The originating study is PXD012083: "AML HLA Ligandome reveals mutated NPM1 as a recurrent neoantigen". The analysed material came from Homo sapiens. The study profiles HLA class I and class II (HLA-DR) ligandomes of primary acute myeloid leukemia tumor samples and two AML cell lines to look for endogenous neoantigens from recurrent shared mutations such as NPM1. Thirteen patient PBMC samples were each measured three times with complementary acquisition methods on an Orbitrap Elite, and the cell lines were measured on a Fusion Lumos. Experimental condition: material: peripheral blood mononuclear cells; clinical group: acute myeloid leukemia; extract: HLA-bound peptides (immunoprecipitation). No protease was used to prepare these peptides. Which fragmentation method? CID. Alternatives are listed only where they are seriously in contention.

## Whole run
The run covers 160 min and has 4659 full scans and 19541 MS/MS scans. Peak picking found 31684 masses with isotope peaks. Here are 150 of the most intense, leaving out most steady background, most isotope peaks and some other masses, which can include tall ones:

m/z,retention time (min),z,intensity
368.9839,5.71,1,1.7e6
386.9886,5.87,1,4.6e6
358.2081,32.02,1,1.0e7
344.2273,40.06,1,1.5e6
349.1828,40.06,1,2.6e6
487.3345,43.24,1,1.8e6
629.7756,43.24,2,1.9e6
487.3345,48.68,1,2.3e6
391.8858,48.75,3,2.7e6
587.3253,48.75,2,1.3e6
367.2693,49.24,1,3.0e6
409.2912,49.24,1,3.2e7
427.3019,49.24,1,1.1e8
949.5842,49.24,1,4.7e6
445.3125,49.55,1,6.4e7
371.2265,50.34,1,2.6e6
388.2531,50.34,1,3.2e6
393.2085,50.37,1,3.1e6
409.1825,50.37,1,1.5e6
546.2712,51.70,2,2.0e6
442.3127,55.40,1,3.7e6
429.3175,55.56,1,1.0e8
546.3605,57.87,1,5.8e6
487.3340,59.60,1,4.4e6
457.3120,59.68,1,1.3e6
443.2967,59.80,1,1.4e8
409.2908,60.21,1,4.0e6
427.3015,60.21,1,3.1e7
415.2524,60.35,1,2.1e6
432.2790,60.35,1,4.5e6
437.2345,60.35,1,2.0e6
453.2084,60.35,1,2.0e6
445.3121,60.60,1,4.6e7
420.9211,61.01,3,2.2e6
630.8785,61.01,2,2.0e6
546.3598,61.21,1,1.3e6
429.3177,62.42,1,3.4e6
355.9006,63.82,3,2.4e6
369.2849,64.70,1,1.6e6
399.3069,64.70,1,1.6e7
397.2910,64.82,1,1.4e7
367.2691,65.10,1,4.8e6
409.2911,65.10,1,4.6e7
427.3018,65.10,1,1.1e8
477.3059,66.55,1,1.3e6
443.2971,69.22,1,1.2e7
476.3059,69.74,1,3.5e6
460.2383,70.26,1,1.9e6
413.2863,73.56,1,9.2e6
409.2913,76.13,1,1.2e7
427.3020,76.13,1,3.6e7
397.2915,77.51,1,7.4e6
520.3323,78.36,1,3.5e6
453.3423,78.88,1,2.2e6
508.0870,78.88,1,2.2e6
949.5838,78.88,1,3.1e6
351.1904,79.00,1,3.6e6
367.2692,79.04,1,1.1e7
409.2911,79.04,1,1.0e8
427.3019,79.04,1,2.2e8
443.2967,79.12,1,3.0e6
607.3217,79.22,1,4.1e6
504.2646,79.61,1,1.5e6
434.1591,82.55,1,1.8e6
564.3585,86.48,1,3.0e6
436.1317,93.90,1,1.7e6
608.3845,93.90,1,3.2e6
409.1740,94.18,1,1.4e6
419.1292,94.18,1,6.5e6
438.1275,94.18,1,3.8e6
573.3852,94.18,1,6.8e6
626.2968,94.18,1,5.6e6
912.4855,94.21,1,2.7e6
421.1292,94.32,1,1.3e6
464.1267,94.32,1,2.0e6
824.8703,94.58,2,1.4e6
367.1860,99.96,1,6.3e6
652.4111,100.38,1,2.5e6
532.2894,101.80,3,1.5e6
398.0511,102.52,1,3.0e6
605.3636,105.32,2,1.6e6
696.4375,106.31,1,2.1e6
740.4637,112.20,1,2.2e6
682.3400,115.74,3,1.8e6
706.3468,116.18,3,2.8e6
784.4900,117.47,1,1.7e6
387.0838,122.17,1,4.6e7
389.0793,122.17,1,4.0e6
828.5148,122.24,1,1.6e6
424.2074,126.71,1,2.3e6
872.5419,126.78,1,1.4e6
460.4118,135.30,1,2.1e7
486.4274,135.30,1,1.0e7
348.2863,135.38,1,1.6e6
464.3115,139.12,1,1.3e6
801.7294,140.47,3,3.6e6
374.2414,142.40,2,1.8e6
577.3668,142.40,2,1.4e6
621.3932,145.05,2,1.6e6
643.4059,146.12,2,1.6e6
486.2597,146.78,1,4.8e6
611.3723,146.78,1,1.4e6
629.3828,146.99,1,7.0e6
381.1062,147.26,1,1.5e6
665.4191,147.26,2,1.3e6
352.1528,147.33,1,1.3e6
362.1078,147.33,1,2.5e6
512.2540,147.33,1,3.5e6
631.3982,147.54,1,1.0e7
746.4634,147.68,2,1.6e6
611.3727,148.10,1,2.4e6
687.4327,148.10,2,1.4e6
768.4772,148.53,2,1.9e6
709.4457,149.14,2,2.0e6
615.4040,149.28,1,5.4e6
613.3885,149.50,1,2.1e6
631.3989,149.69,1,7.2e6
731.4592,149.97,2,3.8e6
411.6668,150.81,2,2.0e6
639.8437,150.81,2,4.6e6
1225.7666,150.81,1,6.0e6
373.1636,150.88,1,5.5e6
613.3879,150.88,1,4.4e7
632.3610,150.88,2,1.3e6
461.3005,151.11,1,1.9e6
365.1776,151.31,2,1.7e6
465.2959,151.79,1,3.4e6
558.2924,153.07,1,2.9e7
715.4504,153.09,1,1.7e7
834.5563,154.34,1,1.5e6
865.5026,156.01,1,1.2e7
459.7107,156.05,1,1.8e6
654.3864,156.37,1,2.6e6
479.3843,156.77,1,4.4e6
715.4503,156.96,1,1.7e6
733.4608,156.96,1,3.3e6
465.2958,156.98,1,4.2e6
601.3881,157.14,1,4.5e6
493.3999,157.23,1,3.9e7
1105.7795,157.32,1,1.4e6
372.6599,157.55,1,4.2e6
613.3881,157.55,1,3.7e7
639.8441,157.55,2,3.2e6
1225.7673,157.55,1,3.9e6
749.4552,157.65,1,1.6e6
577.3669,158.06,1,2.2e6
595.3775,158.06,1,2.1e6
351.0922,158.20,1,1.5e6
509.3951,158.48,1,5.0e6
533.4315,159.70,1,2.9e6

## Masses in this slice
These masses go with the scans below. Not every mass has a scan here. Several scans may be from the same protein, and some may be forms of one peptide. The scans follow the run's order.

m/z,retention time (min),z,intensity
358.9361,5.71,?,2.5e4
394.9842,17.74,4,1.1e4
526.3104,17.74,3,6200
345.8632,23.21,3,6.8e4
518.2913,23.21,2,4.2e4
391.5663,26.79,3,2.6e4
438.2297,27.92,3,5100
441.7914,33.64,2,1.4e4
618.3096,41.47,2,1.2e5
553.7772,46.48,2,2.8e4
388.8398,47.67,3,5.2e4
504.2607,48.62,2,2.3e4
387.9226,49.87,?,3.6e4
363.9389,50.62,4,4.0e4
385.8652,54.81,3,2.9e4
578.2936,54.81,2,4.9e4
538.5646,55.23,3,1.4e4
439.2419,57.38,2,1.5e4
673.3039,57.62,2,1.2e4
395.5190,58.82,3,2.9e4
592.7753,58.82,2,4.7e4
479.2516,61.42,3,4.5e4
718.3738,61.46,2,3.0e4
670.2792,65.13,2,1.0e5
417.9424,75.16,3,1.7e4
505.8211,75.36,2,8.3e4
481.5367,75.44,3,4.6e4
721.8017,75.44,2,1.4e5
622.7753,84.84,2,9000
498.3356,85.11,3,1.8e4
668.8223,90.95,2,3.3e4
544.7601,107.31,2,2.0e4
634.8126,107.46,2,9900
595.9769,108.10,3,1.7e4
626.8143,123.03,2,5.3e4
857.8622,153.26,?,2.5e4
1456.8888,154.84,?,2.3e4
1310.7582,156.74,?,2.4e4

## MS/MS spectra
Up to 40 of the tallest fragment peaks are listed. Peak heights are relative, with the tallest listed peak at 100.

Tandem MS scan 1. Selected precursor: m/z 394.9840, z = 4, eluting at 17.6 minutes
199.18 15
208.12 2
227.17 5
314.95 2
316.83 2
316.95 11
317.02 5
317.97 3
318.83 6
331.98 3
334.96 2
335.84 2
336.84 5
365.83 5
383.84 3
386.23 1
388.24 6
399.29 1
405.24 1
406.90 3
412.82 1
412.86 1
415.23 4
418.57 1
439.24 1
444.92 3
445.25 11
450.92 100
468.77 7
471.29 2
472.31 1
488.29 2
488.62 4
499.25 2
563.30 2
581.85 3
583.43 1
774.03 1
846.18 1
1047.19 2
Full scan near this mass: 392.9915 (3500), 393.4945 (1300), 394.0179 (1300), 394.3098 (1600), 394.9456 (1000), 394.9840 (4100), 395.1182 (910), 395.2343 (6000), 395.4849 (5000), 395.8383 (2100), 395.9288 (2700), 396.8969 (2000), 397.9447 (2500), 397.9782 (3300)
Assignments: y4 (415.23), y4(2+) (208.12), y9(2+) (499.25), y10(2+) +K (563.30), y11(3+) +K (418.57), y12(3+) +P (450.92), y13(3+) +L (488.62), b2 +LL (227.17), b10(2+) (581.85), b10(3+) (388.24), a2 (199.18)
Candidates:
  LLPKKTESHKPGKN, probability 90%
From: Histone H2A type 2-B (H2AC21, Q8IUE6)

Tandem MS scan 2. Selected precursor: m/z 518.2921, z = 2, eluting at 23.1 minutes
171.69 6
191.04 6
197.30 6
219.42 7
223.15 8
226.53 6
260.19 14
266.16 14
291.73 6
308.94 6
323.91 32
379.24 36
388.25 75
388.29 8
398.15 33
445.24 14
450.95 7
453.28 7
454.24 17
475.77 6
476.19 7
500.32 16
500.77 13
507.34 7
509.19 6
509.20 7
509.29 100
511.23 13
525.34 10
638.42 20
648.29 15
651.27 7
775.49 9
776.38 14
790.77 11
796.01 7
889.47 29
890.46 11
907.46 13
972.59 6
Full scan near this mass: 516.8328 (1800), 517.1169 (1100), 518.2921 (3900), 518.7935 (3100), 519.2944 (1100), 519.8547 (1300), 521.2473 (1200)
Assignments: y2 +LK (260.19), y3 +K (388.29), y4 +H (525.34), y5 +I (638.42), y6 +H (775.49), y6(2+) (388.25), b3 +MEH (398.15), b4 +I (511.23), b5 +H (648.29), b6 +K (776.38), b7 +L (889.47), b7(2+) (445.24), y4-18 (507.34), p-18(2+) (509.29), internal-HK (266.16), internal-IHK (379.24)
Candidates:
  MEHIHKLK, probability 99%
From: Large ribosomal subunit protein eL19 (RPL19, P84098)

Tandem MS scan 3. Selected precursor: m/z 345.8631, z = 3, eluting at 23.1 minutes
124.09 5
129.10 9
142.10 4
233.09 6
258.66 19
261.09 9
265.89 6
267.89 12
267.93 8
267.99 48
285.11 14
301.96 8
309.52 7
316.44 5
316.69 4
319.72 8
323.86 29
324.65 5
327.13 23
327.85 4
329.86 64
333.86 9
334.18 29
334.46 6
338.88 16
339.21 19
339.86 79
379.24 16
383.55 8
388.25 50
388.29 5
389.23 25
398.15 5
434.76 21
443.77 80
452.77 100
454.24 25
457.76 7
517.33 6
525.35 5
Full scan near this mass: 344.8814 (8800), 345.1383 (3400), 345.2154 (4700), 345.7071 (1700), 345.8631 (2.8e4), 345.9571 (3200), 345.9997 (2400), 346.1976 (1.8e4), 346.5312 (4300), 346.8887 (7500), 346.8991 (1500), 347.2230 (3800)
Same neutral mass as scan 2, at another charge and at about the same time. Recurring here: that scan's b3, y3, y4 and y6(2+).
Assignments: y3 +KLK (388.29), y4 +H (525.35), y5(2+) +I (319.72), y6(2+) +H (388.25), y7(2+) +E (452.77), b2 +ME (261.09), b3 +H (398.15), b5(2+) +IH (324.65), y1-18 (129.10), y7-18(2+) (443.77), a2 (233.09), p-18(3+) (339.86), internal-IHK (379.24)
Candidates:
  MEHIHKLK, probability 99%
From: Large ribosomal subunit protein eL19 (RPL19, P84098)

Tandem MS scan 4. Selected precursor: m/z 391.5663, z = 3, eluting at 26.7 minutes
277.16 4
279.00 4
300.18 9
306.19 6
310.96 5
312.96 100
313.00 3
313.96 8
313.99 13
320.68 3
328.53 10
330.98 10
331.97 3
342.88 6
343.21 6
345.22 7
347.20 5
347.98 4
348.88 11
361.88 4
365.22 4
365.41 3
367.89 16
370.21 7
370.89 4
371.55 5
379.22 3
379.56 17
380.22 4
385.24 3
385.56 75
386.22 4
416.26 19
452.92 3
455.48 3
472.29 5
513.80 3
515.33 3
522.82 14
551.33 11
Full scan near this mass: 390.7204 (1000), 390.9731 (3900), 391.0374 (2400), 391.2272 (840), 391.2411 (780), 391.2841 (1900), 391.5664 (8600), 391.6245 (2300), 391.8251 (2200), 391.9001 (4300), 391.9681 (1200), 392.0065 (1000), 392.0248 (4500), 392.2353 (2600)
Assignments: y3 +GLR (345.22), y4 +A (416.26), y5 +V (515.33), y9(2+) (472.29), y10(2+) +T (522.82), y10(3+) (348.88), y11(2+) +G (551.33), y11(3+) (367.89), b8(2+) (379.22), b6-18(2+) (277.16), b7-18(2+) (320.68), b8-18(2+) (370.21), p-18(3+) (385.56)
Candidates:
  AGTGRKSVAGLR, probability 99%
From: Zinc finger protein 22 (ZNF22, P17026)

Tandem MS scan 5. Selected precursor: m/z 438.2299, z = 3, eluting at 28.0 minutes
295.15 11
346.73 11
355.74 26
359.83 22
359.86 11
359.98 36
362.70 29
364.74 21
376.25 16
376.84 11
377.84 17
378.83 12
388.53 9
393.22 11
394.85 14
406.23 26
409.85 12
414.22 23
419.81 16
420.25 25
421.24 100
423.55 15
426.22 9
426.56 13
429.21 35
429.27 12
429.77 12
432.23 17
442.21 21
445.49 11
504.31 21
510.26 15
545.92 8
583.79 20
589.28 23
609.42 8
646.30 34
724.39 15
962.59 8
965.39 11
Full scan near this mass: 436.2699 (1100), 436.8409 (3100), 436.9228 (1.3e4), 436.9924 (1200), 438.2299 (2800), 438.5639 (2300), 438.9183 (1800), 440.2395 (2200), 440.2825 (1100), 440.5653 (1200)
Assignments: y3 +KTK (376.25), y4 +Q (504.31), y6 +GY (724.39), y6(2+) (362.70), b6 (442.21), b7 +F (589.28), b7(2+) (295.15), b8 +G (646.30), b12(2+) (583.79), a6 (414.22), p-18(3+) (432.23)
Candidates:
  RGGGGGFGYQKTK, probability 99%
From: ATP-dependent RNA helicase DDX18 (DDX18, Q9NVP1)

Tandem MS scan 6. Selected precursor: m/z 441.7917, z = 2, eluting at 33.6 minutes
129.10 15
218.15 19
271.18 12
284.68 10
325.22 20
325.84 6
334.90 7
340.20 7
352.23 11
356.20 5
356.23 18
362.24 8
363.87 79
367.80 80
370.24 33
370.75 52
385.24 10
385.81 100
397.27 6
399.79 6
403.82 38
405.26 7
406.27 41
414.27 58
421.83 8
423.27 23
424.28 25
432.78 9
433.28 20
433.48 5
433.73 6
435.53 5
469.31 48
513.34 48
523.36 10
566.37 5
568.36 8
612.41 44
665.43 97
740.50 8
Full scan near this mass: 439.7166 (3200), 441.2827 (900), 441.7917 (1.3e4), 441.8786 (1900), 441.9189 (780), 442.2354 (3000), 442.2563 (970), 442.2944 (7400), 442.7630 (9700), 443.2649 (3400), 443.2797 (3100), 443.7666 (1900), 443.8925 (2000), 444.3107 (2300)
Assignments: y2 +KA (218.15), y4 +PV (414.27), y5 +V (513.34), y6 +V (612.41), y7 +K (740.50), y7(2+) (370.75), y8(2+) +A (406.27), b3 +AAK (271.18), b4 +V (370.24), b5 +V (469.31), b6 +P (566.37), b7 +V (665.43), b8(2+) +K (397.27), y7-17(2+) (362.24), b4-18 (352.23), p-18(2+) (432.78), p-17(2+) (433.28), internal-PVK (325.22)
Candidates:
  AAKVVPVKA, probability 99%
From: Nucleolin (NCL, P19338)

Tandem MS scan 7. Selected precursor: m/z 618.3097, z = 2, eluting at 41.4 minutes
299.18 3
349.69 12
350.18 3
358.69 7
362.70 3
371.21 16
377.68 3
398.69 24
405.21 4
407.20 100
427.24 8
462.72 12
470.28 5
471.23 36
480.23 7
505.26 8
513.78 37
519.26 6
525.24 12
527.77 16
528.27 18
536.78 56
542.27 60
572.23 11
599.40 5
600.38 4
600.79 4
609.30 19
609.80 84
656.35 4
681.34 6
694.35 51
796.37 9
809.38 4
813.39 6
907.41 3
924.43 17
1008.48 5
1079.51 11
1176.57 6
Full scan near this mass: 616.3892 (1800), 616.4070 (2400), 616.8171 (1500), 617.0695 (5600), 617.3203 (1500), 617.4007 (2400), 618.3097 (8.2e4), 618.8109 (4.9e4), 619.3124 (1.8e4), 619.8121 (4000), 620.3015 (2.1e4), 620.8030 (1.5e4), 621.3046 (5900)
Assignments: y5 (694.35), y6 +D (809.38), y8 +AQ (1008.48), y9 +A (1079.51), b3 +RAA (299.18), b4 +Q (427.24), b5 +D (542.27), b6(2+) +R (349.69), b7 +D (813.39), b7(2+) (407.20), b8(2+) +Q (471.23), b9(2+) +I (527.77), y3-18 (405.21), b5-17 (525.24), b6-17 (681.34), b7-17 (796.37), b7-17(2+) (398.69), b8-17 (924.43), b8-17(2+) (462.72), b9-17(2+) (519.26), p-18(2+) (609.30), p-17(2+) (609.80)
Candidates:
  RAAQDRDQIY, probability 99%
From: Transformer-2 protein homolog beta (TRA2B, P62995)

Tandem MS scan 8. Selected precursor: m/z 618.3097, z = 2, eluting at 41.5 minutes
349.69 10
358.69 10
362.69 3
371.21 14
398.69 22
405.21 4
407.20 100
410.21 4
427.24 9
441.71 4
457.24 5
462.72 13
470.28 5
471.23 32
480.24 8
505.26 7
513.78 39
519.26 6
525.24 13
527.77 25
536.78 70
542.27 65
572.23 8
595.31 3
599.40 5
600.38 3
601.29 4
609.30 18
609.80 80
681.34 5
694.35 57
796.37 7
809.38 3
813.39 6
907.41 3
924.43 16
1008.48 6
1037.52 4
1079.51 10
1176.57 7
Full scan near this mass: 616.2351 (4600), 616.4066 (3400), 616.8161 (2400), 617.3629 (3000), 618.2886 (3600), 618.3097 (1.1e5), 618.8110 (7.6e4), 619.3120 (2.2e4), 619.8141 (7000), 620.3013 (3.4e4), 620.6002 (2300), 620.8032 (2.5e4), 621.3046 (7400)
The same precursor as scan 7 and at about the same time. Shared peaks include that scan's b7, b7(2+), b8(2+), b9(2+), y5, y6, y8 and y9.
Assignments: y5 (694.35), y6 +D (809.38), y8 +AQ (1008.48), y9 +A (1079.51), b4 (427.24), b5 +D (542.27), b6(2+) +R (349.69), b7 +D (813.39), b7(2+) (407.20), b8(2+) +Q (471.23), b9(2+) +I (527.77), y3-18 (405.21), b4-17 (410.21), b5-17 (525.24), b6-17 (681.34), b7-17 (796.37), b7-17(2+) (398.69), b8-17 (924.43), b8-17(2+) (462.72), b9-17 (1037.52), b9-17(2+) (519.26), p-18(2+) (609.30), p-17(2+) (609.80)
Candidates:
  RAAQDRDQIY, probability 99%
From: Transformer-2 protein homolog beta (TRA2B, P62995)

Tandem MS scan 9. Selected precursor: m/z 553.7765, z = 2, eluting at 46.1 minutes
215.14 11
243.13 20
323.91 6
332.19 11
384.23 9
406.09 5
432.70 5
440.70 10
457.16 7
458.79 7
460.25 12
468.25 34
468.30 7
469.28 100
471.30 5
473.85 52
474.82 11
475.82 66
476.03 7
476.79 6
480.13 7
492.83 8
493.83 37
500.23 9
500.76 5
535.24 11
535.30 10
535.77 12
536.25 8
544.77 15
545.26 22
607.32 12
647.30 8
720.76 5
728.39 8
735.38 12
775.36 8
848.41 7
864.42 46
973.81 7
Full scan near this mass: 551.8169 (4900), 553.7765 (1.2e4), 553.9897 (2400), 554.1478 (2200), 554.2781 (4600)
Assignments: y3 +QGK (332.19), y4 +Q (460.25), y5 +F (607.32), y6 +Q (735.38), y7 +E (864.42), b2 +LE (243.13), b4 +EQ (500.23), b5 +F (647.30), b6 +Q (775.36), a2 (215.14), p-18(2+) (544.77), p-17(2+) (545.26)
Candidates:
  LEEQFQQGK, probability 99%
From: Small ribosomal subunit protein eS8 (RPS8, P62241)

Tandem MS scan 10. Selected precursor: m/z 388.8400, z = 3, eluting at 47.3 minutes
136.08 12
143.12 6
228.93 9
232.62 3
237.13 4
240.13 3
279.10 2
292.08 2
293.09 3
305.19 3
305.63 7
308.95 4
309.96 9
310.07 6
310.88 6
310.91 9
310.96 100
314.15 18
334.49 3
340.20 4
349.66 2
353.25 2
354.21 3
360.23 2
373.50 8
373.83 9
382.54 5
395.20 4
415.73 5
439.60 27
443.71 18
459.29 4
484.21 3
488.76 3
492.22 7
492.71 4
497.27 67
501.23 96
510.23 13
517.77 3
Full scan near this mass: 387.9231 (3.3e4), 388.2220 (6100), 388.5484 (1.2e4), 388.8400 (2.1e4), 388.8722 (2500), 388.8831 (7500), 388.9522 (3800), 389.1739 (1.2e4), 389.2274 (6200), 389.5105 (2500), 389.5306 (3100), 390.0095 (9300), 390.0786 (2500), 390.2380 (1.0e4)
Assignments: y3 +RGY (395.20), y4 +D (510.23), y7(2+) +RGY (443.71), y8(2+) +D (501.23), y8(3+) (334.49), b2 +YD (279.10), b4 +RG (492.22), y8-17(2+) (492.71), imm Y (136.08)
Candidates:
  YDRGYDRGY, probability 99%
From: Transformer-2 protein homolog beta (TRA2B, P62995) (or a close relative)

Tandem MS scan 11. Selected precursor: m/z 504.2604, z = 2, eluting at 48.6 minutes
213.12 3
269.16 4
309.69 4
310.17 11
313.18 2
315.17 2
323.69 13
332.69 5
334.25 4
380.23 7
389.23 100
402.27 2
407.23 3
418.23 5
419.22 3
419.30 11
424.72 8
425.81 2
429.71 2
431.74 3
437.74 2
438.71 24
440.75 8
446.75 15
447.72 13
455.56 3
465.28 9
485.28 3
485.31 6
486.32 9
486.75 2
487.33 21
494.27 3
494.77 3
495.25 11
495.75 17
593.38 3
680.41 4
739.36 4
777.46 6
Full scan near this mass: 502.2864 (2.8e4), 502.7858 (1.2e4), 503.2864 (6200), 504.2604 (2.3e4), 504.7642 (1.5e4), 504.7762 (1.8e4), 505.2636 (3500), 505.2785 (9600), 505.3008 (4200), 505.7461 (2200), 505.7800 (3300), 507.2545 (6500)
Assignments: y2 +HL (269.16), y4 +PV (465.28), y5 +K (593.38), y6 +S (680.41), y7 +P (777.46), y7(2+) (389.23), y8(2+) +D (446.75), b7 (739.36), b8(2+) +H (438.71), y7-18(2+) (380.23), y8-18(2+) (437.74), b8-18(2+) (429.71), p-18(2+) (495.25), p-17(2+) (495.75), internal-PSK (313.18)
Candidates:
  DDPSKPVHL, probability 99%
From: Large ribosomal subunit protein uL3 (RPL3, P39023)

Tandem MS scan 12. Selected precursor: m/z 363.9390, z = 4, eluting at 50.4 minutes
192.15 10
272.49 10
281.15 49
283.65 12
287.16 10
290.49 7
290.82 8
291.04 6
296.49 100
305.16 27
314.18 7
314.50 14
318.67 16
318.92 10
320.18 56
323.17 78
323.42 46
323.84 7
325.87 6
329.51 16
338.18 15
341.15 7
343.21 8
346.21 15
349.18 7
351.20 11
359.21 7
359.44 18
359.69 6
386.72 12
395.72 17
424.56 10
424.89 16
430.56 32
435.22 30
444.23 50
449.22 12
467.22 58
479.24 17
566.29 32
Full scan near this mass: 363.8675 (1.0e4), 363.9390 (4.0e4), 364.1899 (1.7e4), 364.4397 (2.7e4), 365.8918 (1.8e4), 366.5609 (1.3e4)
Assignments: y2 +RY (338.18), y3 +E (467.22), y4 +V (566.29), y4(2+) (283.65), b5(2+) (351.20), b6(2+) +A (386.72), b7(2+) +D (444.23), b7(3+) (296.49), b8(3+) +V (329.51), b10(3+) +ER (424.56), y3-18 (449.22), b7-18(2+) (435.22), p-18(4+) (359.44), p-18(4+) M+1 (359.69)
Candidates:
  [Acetyl]-MRRSKADVERY, probability 95%
From: RANBP2-like and GRIP domain-containing protein 5/6 (RGPD5, Q99666) (or a close relative)

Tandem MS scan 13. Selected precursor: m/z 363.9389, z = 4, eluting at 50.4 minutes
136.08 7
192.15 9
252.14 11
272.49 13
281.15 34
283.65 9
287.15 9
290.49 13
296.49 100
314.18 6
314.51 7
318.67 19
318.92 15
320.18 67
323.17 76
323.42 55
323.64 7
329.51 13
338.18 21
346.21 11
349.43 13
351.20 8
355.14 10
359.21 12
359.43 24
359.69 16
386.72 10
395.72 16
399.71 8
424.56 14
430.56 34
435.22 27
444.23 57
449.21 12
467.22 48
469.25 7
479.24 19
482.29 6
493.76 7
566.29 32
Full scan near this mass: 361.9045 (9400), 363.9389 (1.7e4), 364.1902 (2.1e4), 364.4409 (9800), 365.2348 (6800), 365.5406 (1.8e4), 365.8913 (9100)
The same precursor as scan 12 and at about the same time. The peaks in common include scan 12's b7(2+), b7(3+), b8(3+), b10(3+), y2, y3, y4 and y4(2+).
Assignments: y2 +RY (338.18), y3 +E (467.22), y4 +V (566.29), y4(2+) (283.65), b5(2+) (351.20), b6(2+) +A (386.72), b7(2+) +D (444.23), b7(3+) (296.49), b8(2+) +V (493.76), b8(3+) (329.51), b10(3+) +ER (424.56), y3-18 (449.21), b7-18(2+) (435.22), p-18(4+) (359.43), imm Y (136.08), p-18(4+) M+1 (359.69)
Candidates:
  [Acetyl]-MRRSKADVERY, probability 95%
From: RANBP2-like and GRIP domain-containing protein 5/6 (RGPD5, Q99666) (or a close relative)

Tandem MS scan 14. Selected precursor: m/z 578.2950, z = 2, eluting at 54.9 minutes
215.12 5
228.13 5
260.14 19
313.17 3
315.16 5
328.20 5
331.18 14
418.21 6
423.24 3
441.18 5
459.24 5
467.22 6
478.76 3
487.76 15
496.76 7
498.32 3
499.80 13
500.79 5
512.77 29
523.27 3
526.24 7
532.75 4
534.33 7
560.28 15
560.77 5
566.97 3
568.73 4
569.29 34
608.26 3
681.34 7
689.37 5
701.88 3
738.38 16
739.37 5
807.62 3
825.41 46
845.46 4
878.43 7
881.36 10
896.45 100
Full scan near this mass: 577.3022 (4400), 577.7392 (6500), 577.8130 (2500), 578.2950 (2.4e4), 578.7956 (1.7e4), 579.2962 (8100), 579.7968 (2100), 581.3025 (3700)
Assignments: y3 +REY (467.22), y5 +TL (681.34), y6 +G (738.38), y7 +S (825.41), y8 +A (896.45), y9(2+) +K (512.77), b2 +MK (260.14), b3 +A (331.18), b4 +S (418.21), b7 +GTL (689.37), b8 +R (845.46), b8(2+) (423.24), b9(2+) +E (487.76), y8-18 (878.43), b3-18 (313.17), b9-18(2+) (478.76), p-18(2+) (569.29)
Candidates:
  MKASGTLREY, probability 99%
From: Large ribosomal subunit protein eL20 (RPL18A, Q02543)

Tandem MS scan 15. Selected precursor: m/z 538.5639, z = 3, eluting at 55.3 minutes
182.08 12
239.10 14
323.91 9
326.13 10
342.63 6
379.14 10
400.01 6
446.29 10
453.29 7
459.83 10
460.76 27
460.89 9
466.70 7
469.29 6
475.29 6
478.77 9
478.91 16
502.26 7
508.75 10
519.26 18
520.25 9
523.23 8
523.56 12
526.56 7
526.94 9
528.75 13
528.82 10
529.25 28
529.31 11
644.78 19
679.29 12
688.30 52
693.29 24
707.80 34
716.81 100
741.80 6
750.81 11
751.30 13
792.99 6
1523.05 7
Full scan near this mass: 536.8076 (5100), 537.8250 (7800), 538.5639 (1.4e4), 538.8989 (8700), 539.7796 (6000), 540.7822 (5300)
Assignments: y2 +GY (239.10), y3 +S (326.13), y12(2+) (693.29), y13(2+) +D (750.81), b11(2+) (644.78), b12(2+) +S (688.30), b13(2+) +G (716.81), y13-18(2+) (741.80), b12-18(2+) (679.29), b13-18(2+) (707.80), y13(2+) M+1 (751.30)
Candidates:
  LDYDHGSRSQESGY, probability 90%
From: Matrin-3 (MATR3, P43243)

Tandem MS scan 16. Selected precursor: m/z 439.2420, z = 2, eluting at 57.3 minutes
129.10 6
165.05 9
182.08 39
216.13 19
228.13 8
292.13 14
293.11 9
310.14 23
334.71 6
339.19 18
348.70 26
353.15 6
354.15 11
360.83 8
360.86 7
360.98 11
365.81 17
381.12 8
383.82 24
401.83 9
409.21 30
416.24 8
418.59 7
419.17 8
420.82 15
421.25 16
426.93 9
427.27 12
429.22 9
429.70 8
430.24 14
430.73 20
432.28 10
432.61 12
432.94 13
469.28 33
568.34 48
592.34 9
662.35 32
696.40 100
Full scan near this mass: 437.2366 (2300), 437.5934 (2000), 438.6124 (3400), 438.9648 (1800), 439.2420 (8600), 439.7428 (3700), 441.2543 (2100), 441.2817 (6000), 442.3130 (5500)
Assignments: y1 +Y (182.08), y2 +Q (310.14), y3 +V (409.21), y6 +GPV (662.35), b2 +SK (216.13), b5 +GPV (469.28), b6 +V (568.34), b7 +Q (696.40), b7(2+) (348.70), y2-18 (292.13), y2-17 (293.11), p-18(2+) (430.24), p-17(2+) (430.73), internal-VQ (228.13)
Candidates:
  SKGPVVQY, probability 95%
From: Histone-lysine N-methyltransferase SETDB1 (SETDB1, Q15047)

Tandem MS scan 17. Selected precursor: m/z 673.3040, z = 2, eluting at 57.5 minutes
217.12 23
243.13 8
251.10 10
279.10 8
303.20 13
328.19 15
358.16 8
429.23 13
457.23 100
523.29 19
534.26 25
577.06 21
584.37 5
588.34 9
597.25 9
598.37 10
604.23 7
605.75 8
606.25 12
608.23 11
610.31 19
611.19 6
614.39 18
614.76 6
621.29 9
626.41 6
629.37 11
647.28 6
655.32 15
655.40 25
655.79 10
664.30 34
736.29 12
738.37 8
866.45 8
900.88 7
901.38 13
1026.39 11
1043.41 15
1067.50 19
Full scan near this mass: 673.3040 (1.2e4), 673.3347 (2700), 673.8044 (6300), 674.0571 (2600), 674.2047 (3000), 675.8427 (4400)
Assignments: y3 +GKV (303.20), y5 +GY (523.29), y6 +S (610.31), y7 +Q (738.37), y8 +Q (866.45), y10 +SN (1067.50), y10(2+) (534.26), b2 +DY (279.10), b5 +SNQ (608.23), b6 +Q (736.29), b9 +SGY (1043.41), b11(2+) +GK (614.76), b9-17 (1026.39), b11-18(2+) (605.75), b11-17(2+) (606.25), a2 (251.10), p-18(2+) (664.30)
Candidates:
  DYSNQQSGYGKV, probability 99%
From: Heterogeneous nuclear ribonucleoprotein D0 (HNRNPD, Q14103)

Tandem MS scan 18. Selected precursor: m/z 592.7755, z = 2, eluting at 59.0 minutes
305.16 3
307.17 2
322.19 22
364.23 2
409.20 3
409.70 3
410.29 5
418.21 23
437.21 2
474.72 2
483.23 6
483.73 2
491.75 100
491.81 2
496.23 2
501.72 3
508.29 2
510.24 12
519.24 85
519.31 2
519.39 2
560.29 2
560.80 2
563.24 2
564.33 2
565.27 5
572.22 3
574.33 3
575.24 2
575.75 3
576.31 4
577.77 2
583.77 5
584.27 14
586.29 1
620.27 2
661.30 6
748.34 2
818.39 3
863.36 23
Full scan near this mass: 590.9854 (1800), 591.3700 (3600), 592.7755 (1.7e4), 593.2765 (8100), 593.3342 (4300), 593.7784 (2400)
Assignments: y2 +RF (322.19), y3 +D (437.21), y4 +Q (565.27), y6(2+) +NR (418.21), y7(2+) +F (491.75), b5 (620.27), b6 +Q (748.34), b7 +D (863.36), b8(2+) +R (510.24), y2-17 (305.16), y6-17 (818.39), y6-18(2+) (409.20), y6-17(2+) (409.70), y7-17(2+) (483.23), b8-17(2+) (501.72), p-18(2+) (583.77), p-17(2+) (584.27)
Candidates:
  SDFNRQDRF, probability 99%
From: Scaffold attachment factor B1 (SAFB, Q15424)

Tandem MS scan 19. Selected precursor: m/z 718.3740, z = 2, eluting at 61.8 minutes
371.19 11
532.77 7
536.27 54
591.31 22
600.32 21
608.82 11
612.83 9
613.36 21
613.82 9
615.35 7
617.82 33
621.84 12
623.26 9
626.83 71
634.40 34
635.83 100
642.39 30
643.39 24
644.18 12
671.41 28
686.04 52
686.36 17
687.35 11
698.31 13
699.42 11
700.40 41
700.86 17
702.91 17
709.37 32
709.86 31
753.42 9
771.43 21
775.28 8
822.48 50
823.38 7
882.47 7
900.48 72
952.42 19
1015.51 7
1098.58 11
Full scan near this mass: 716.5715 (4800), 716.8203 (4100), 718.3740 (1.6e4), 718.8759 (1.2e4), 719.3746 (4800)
Assignments: y5 (536.27), y8 +GTE (823.38), y9 +E (952.42), b5 (613.36), b7 +GT (771.43), b8 +E (900.48), b10 +PT (1098.58), b11(2+) +T (600.32), b12(2+) +A (635.83), b7-18 (753.42), b8-18 (882.47), b11-18(2+) (591.31), b12-18(2+) (626.83), p-18(2+) (709.37), p-17(2+) (709.86), internal-PTTA (371.19)
Candidates:
  KQKVEGTEPTTAF, probability 99%
From: Nucleolin (NCL, P19338)

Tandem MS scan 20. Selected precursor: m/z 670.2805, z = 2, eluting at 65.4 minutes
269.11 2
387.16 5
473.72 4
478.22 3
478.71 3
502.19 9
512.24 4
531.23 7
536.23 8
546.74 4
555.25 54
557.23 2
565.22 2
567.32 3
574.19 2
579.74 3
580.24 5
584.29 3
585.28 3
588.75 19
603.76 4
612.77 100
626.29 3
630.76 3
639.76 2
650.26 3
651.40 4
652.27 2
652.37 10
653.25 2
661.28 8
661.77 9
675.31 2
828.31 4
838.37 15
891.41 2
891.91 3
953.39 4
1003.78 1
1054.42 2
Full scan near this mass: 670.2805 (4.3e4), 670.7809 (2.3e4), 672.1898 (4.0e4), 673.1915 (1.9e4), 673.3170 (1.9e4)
Assignments: y2 +SY (269.11), y4 +SR (512.24), y5 +Y (675.31), y6 +Y (838.37), y7 +D (953.39), y8(2+) +R (555.25), y9(2+) +D (612.77), b3 +DDR (387.16), b4 +D (502.19), b6 +YY (828.31), b8(2+) +SR (536.23), b9(2+) +S (579.74), y8-17(2+) (546.74), y9-18(2+) (603.76), b8-17 (1054.42), p-18(2+) (661.28), p-17(2+) (661.77)
Candidates:
  DDRDYYSRSY, probability 99%
From: Transformer-2 protein homolog beta (TRA2B, P62995)

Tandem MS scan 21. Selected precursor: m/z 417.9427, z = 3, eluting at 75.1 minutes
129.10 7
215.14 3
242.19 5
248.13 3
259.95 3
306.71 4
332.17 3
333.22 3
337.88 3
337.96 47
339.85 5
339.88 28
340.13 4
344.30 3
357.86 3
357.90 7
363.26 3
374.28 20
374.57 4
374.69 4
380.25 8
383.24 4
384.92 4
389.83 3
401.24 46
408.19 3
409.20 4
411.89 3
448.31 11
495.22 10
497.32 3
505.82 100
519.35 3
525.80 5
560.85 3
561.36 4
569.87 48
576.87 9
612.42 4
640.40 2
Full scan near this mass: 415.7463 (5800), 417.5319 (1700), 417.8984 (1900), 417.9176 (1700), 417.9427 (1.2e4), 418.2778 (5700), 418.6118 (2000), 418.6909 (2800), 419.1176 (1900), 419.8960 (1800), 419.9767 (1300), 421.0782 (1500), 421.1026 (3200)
Assignments: y2 +PV (215.14), y5 +IRK (612.42), y5(2+) (306.71), y6(2+) +I (363.26), y8(2+) +GL (448.31), y9(2+) +D (505.82), y10(2+) +K (569.87), y10(3+) (380.25), b2 +IK (242.19), b6 (640.40), b9(2+) +IRK (519.35), y10-17(2+) (561.36)
Candidates:
  IKDGLIIRKPV, probability 99%
From: Large ribosomal subunit protein eL19 (RPL19, P84098)

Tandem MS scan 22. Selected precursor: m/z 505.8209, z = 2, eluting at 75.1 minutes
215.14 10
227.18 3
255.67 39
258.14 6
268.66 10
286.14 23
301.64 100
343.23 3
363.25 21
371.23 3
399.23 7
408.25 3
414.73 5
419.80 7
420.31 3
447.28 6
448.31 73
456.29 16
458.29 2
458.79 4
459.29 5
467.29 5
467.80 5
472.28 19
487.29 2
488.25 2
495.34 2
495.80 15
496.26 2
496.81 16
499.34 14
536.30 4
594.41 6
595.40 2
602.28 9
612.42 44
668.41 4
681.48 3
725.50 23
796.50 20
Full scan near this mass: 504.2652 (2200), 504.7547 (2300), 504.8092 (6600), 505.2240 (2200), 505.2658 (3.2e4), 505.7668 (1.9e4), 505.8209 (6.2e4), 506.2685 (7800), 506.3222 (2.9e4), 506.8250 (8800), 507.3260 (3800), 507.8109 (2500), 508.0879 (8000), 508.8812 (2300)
Against scan 21, this peptide measures about 241.18 Da lighter. The peaks in common include that scan's y2, y5, y6(2+) and y8(2+). Moved by the same mass: scan 21's b6 to 399.23 (b4 here).
Assignments: y2 +PV (215.14), y3 +K (343.23), y4 +R (499.34), y5 +I (612.42), y6 +I (725.50), y6(2+) (363.25), y7(2+) +L (419.80), y8(2+) +G (448.31), b3 +DGL (286.14), b4 +I (399.23), b6 +IR (668.41), b7 +K (796.50), b8(2+) +P (447.28), a3 (258.14), a4 (371.23), p-18(2+) (496.81), internal-LI (227.18), internal-IRKP (495.34)
Candidates:
  DGLIIRKPV, probability 99%
From: Large ribosomal subunit protein eL19 (RPL19, P84098)

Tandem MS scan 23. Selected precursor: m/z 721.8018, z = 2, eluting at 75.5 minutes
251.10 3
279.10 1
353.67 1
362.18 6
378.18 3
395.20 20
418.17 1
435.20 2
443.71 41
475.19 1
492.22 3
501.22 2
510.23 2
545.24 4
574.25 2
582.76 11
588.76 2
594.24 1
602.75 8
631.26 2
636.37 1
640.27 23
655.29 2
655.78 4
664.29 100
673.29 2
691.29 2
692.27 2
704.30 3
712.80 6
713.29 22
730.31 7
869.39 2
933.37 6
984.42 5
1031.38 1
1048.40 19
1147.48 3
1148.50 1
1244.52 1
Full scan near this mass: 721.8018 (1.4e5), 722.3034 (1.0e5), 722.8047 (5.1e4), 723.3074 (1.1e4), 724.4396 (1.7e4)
Relative to scan 10, the neutral mass is about 278.09 Da heavier. Recurring here: that scan's y3, y4, y7(2+) and y8(2+).
Assignments: y3 +RGY (395.20), y4 +D (510.23), y5 +Y (673.29), y6 +G (730.31), y7(2+) +R (443.71), y8(2+) +D (501.22), y9(2+) +Y (582.76), y10(2+) +Y (664.29), b2 +DY (279.10), b5 +YDR (713.29), b7 +GY (933.37), b8 +D (1048.40), b9(2+) +R (602.75), b10(2+) +G (631.26), y3-17 (378.18), y4-18 (492.22), y5-18 (655.29), y7-17 (869.39), y7-17(2+) (435.20), y8-17 (984.42), y9-17 (1147.48), y9-17(2+) (574.25), y10-17(2+) (655.78), b9-17(2+) (594.24), a2 (251.10), p-18(2+) (712.80)
Candidates:
  DYYDRGYDRGY, probability 99%
From: Transformer-2 protein homolog beta (TRA2B, P62995)

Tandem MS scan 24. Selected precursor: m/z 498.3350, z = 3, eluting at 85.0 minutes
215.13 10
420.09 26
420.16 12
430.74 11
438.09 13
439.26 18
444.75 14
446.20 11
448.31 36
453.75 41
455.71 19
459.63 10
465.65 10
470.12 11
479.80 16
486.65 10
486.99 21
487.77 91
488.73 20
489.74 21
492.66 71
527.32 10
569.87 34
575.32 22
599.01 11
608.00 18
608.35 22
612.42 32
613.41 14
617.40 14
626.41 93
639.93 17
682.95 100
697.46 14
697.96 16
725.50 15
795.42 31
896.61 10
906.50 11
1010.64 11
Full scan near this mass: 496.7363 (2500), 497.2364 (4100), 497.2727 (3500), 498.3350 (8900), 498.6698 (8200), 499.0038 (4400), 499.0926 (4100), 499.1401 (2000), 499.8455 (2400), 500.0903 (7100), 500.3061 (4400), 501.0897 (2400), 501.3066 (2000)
Compared with scan 21, the neutral mass is about 241.18 Da heavier. Shared peaks include scan 21's y5, y8(2+) and y10(2+). Shifted by that mass, divided by the ion's charge: scan 21's b9(2+) to 639.93 (b11(2+) here), y9(2+) to 626.41 (y11(2+) here).
Assignments: y5 (612.42), y6 +I (725.50), y8(2+) +GL (448.31), y9 +D (1010.64), y10(2+) +K (569.87), y11(2+) +I (626.41), y12(2+) +L (682.95), b11(2+) (639.93), y11-18(2+) (617.40), p-17(3+) (492.66)
Candidates:
  KLIKDGLIIRKPV, probability 99%
From: Large ribosomal subunit protein eL19 (RPL19, P84098)

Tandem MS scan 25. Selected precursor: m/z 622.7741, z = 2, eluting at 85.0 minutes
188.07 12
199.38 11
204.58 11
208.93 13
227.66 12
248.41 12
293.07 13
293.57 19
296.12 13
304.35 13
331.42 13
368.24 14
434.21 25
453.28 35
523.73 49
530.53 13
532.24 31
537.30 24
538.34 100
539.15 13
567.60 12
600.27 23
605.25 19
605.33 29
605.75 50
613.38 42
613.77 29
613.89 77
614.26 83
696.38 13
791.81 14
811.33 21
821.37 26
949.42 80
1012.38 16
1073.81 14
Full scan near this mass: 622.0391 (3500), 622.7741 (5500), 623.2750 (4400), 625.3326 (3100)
Assignments: y2 +NY (296.12), y6 (811.33), b3 +NYR (434.21), b6 +SNW (821.37), b7 +Q (949.42), b8(2+) +N (532.24), b8-17(2+) (523.73), p-18(2+) (613.77), p-17(2+) (614.26)
Candidates:
  NYRSNWQNY, probability 95%
From: Thyroid hormone receptor-associated protein 3 (THRAP3, Q9Y2W1)

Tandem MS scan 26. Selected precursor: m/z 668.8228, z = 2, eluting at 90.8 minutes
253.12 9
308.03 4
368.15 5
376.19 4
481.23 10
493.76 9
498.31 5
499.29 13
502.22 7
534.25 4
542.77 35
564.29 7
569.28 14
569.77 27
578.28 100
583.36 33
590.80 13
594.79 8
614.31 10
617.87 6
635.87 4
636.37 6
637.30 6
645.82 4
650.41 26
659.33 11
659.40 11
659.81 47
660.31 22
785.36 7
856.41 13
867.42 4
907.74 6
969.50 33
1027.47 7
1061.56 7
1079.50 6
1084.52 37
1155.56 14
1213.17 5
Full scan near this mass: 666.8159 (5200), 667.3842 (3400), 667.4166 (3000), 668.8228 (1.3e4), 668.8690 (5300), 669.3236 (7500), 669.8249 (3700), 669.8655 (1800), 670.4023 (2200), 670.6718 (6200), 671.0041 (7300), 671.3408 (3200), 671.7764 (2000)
Assignments: y2 +AY (253.12), y3 +D (368.15), y4 +L (481.23), y9 (1079.50), b4 (499.29), b5 +D (614.31), b7 +NQ (856.41), b8 +L (969.50), b9 +D (1084.52), b9(2+) (542.77), b10 +A (1155.56), b10(2+) (578.28), b9-17(2+) (534.25), b10-18(2+) (569.28), b10-17(2+) (569.77), p-18(2+) (659.81), p-17(2+) (660.31)
Candidates:
  KEQLDNQLDAY, probability 99%
From: Chromatin target of PRMT1 protein (CHTOP, Q9Y3Y2)

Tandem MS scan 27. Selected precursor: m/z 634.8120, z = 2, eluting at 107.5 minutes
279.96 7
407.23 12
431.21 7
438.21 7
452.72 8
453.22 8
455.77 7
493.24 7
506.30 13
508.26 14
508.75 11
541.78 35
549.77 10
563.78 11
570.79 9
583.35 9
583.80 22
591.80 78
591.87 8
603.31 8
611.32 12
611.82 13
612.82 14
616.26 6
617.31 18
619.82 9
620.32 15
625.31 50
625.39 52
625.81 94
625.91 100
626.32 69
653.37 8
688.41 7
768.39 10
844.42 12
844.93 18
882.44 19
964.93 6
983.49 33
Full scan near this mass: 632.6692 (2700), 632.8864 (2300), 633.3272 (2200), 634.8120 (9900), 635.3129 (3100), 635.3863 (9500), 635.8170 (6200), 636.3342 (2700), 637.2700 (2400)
Assignments: y3 +M[Oxidation]LK (407.23), y4 +V (506.30), y5 +F (653.37), y6 +D (768.39), y7 +N (882.44), y8 +T (983.49), y9(2+) +V (541.78), b6 (616.26), p-18(2+) (625.81)
Candidates:
  GEVTNDFVM[Oxidation]LK, probability 99%
From: Large ribosomal subunit protein uL3 (RPL3, P39023)

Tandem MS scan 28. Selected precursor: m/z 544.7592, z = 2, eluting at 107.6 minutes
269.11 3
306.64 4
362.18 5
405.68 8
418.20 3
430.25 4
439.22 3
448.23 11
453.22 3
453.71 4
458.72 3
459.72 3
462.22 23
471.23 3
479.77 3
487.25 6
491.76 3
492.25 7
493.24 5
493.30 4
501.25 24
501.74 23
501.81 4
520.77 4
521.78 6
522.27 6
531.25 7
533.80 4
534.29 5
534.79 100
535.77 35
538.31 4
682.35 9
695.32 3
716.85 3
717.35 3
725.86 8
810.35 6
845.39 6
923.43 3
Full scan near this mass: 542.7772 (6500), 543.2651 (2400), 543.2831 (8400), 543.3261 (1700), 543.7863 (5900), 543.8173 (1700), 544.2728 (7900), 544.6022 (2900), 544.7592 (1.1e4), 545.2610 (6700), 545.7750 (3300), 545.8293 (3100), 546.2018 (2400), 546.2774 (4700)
Assignments: y4 (531.25), y6 +WQ (845.39), y7(2+) +K (487.25), b5 (695.32), b6 +D (810.35), b6(2+) (405.68), b7 +L (923.43), b7(2+) (462.22), b7-18(2+) (453.22), b7-17(2+) (453.71)
Candidates:
  DKWQHDLF, probability 95%
From: THO complex subunit 4 (ALYREF, Q86V81)

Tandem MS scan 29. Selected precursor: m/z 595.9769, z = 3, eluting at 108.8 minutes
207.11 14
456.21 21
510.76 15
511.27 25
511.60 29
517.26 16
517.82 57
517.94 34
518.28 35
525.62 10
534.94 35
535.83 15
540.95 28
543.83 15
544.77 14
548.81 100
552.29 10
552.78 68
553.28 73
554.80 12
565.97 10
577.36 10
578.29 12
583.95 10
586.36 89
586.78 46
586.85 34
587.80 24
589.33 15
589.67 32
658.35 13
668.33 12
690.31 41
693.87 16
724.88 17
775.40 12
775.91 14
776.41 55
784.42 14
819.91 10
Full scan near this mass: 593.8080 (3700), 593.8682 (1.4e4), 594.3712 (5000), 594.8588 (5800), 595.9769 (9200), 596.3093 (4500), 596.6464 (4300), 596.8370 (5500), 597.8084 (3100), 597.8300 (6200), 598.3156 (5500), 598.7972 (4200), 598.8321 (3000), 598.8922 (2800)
Assignments: y7 (784.42), y10(2+) +PSK (548.81), y14(2+) (776.41), b6 (690.31), b12(2+) (668.33), b13(2+) +L (724.88), b14(2+) +T (775.40), internal-PKDD (456.21), b14(2+) M+1 (775.91)
Candidates:
  SFPKDDPSKPVHLTAF, probability 90%
From: Large ribosomal subunit protein uL3 (RPL3, P39023)

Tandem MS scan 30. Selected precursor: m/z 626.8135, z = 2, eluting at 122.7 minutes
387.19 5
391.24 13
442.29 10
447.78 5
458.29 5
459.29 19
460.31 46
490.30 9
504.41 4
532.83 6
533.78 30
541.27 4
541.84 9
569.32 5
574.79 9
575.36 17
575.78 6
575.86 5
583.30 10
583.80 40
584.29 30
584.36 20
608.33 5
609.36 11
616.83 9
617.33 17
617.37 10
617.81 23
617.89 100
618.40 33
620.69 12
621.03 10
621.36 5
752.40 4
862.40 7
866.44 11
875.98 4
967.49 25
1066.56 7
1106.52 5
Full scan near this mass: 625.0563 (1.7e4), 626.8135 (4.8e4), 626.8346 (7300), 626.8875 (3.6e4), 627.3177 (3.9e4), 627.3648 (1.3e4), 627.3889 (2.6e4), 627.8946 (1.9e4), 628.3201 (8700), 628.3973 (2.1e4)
Against scan 27, the neutral mass is about 16.00 Da lighter. Moved by the same mass: scan 27's y3 to 391.24, y4 to 490.30, y6 to 752.40, y7 to 866.44, y8 to 967.49.
Assignments: y3 +MLK (391.24), y4 +V (490.30), y6 +DF (752.40), y7 +N (866.44), y8 +T (967.49), y9 +V (1066.56), y9(2+) (533.78), b4 (387.19), b8 (862.40), b10 +ML (1106.52), p-18(2+) (617.81)
Candidates:
  GEVTNDFVMLK, probability 99%
From: Large ribosomal subunit protein uL3 (RPL3, P39023)

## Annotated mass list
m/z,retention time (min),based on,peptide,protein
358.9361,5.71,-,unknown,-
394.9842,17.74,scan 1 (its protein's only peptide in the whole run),LLPKKTESHKPGKN,H2AC21 (rests on one peptide)
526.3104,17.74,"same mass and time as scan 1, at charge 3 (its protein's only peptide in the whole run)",LLPKKTESHKPGKN,H2AC21 (rests on one peptide)
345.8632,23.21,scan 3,MEHIHKLK,RPL19
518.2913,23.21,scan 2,MEHIHKLK,RPL19
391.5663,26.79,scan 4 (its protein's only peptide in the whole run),AGTGRKSVAGLR,ZNF22 (rests on one peptide)
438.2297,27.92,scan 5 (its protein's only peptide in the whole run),RGGGGGFGYQKTK,DDX18 (rests on one peptide)
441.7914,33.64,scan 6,AAKVVPVKA,NCL
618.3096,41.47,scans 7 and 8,RAAQDRDQIY,TRA2B
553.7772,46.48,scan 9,LEEQFQQGK,RPS8
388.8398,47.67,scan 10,YDRGYDRGY,TRA2B (or a close relative)
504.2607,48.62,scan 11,DDPSKPVHL,RPL3
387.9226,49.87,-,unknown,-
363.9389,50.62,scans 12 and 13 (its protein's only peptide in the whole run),[Acetyl]-MRRSKADVERY,RGPD5 (or a close relative) (rests on one peptide)
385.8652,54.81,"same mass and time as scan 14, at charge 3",MKASGTLREY,RPL18A
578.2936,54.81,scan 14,MKASGTLREY,RPL18A
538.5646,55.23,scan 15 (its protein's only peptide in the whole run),LDYDHGSRSQESGY,MATR3 (rests on one peptide)
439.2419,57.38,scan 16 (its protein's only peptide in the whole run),SKGPVVQY,SETDB1 (rests on one peptide)
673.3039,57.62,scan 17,DYSNQQSGYGKV,HNRNPD
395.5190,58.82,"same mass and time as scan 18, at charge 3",SDFNRQDRF,SAFB
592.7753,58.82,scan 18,SDFNRQDRF,SAFB
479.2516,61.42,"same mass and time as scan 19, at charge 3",KQKVEGTEPTTAF,NCL
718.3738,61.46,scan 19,KQKVEGTEPTTAF,NCL
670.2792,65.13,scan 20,DDRDYYSRSY,TRA2B
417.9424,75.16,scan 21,IKDGLIIRKPV,RPL19
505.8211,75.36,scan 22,DGLIIRKPV,RPL19
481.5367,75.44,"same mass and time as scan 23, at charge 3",DYYDRGYDRGY,TRA2B
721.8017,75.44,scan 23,DYYDRGYDRGY,TRA2B
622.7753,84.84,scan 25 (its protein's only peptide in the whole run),NYRSNWQNY,THRAP3 (rests on one peptide)
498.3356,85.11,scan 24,KLIKDGLIIRKPV,RPL19
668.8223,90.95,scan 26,KEQLDNQLDAY,CHTOP
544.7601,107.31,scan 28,DKWQHDLF,ALYREF
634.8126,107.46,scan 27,GEVTNDFVM[Oxidation]LK,RPL3
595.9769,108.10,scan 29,SFPKDDPSKPVHLTAF,RPL3
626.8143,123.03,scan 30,GEVTNDFVMLK,RPL3
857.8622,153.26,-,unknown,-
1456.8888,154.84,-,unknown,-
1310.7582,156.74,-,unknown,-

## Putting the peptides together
- Scans 2, 3, 21, 22 and 24: 4 peptides of Large ribosomal subunit protein eL19 (RPL19, P84098). These scans cover residues 43-55 and 139-146 of its 196 residues.
- Scans 6 and 19: 2 peptides of Nucleolin (NCL, P19338). These scans cover residues 221-229 and 295-307 of its 710 residues.
- Scans 7, 8, 10, 20 and 23: 4 peptides of Transformer-2 protein homolog beta (TRA2B, P62995). These scans cover residues 220-240 and 251-260 of its 288 residues. 1 of the peptides could also come from a close relative.
- Scans 11, 27, 29 and 30: 3 peptides of Large ribosomal subunit protein uL3 (RPL3, P39023). These scans cover residues 31-46 and 324-334 of its 403 residues.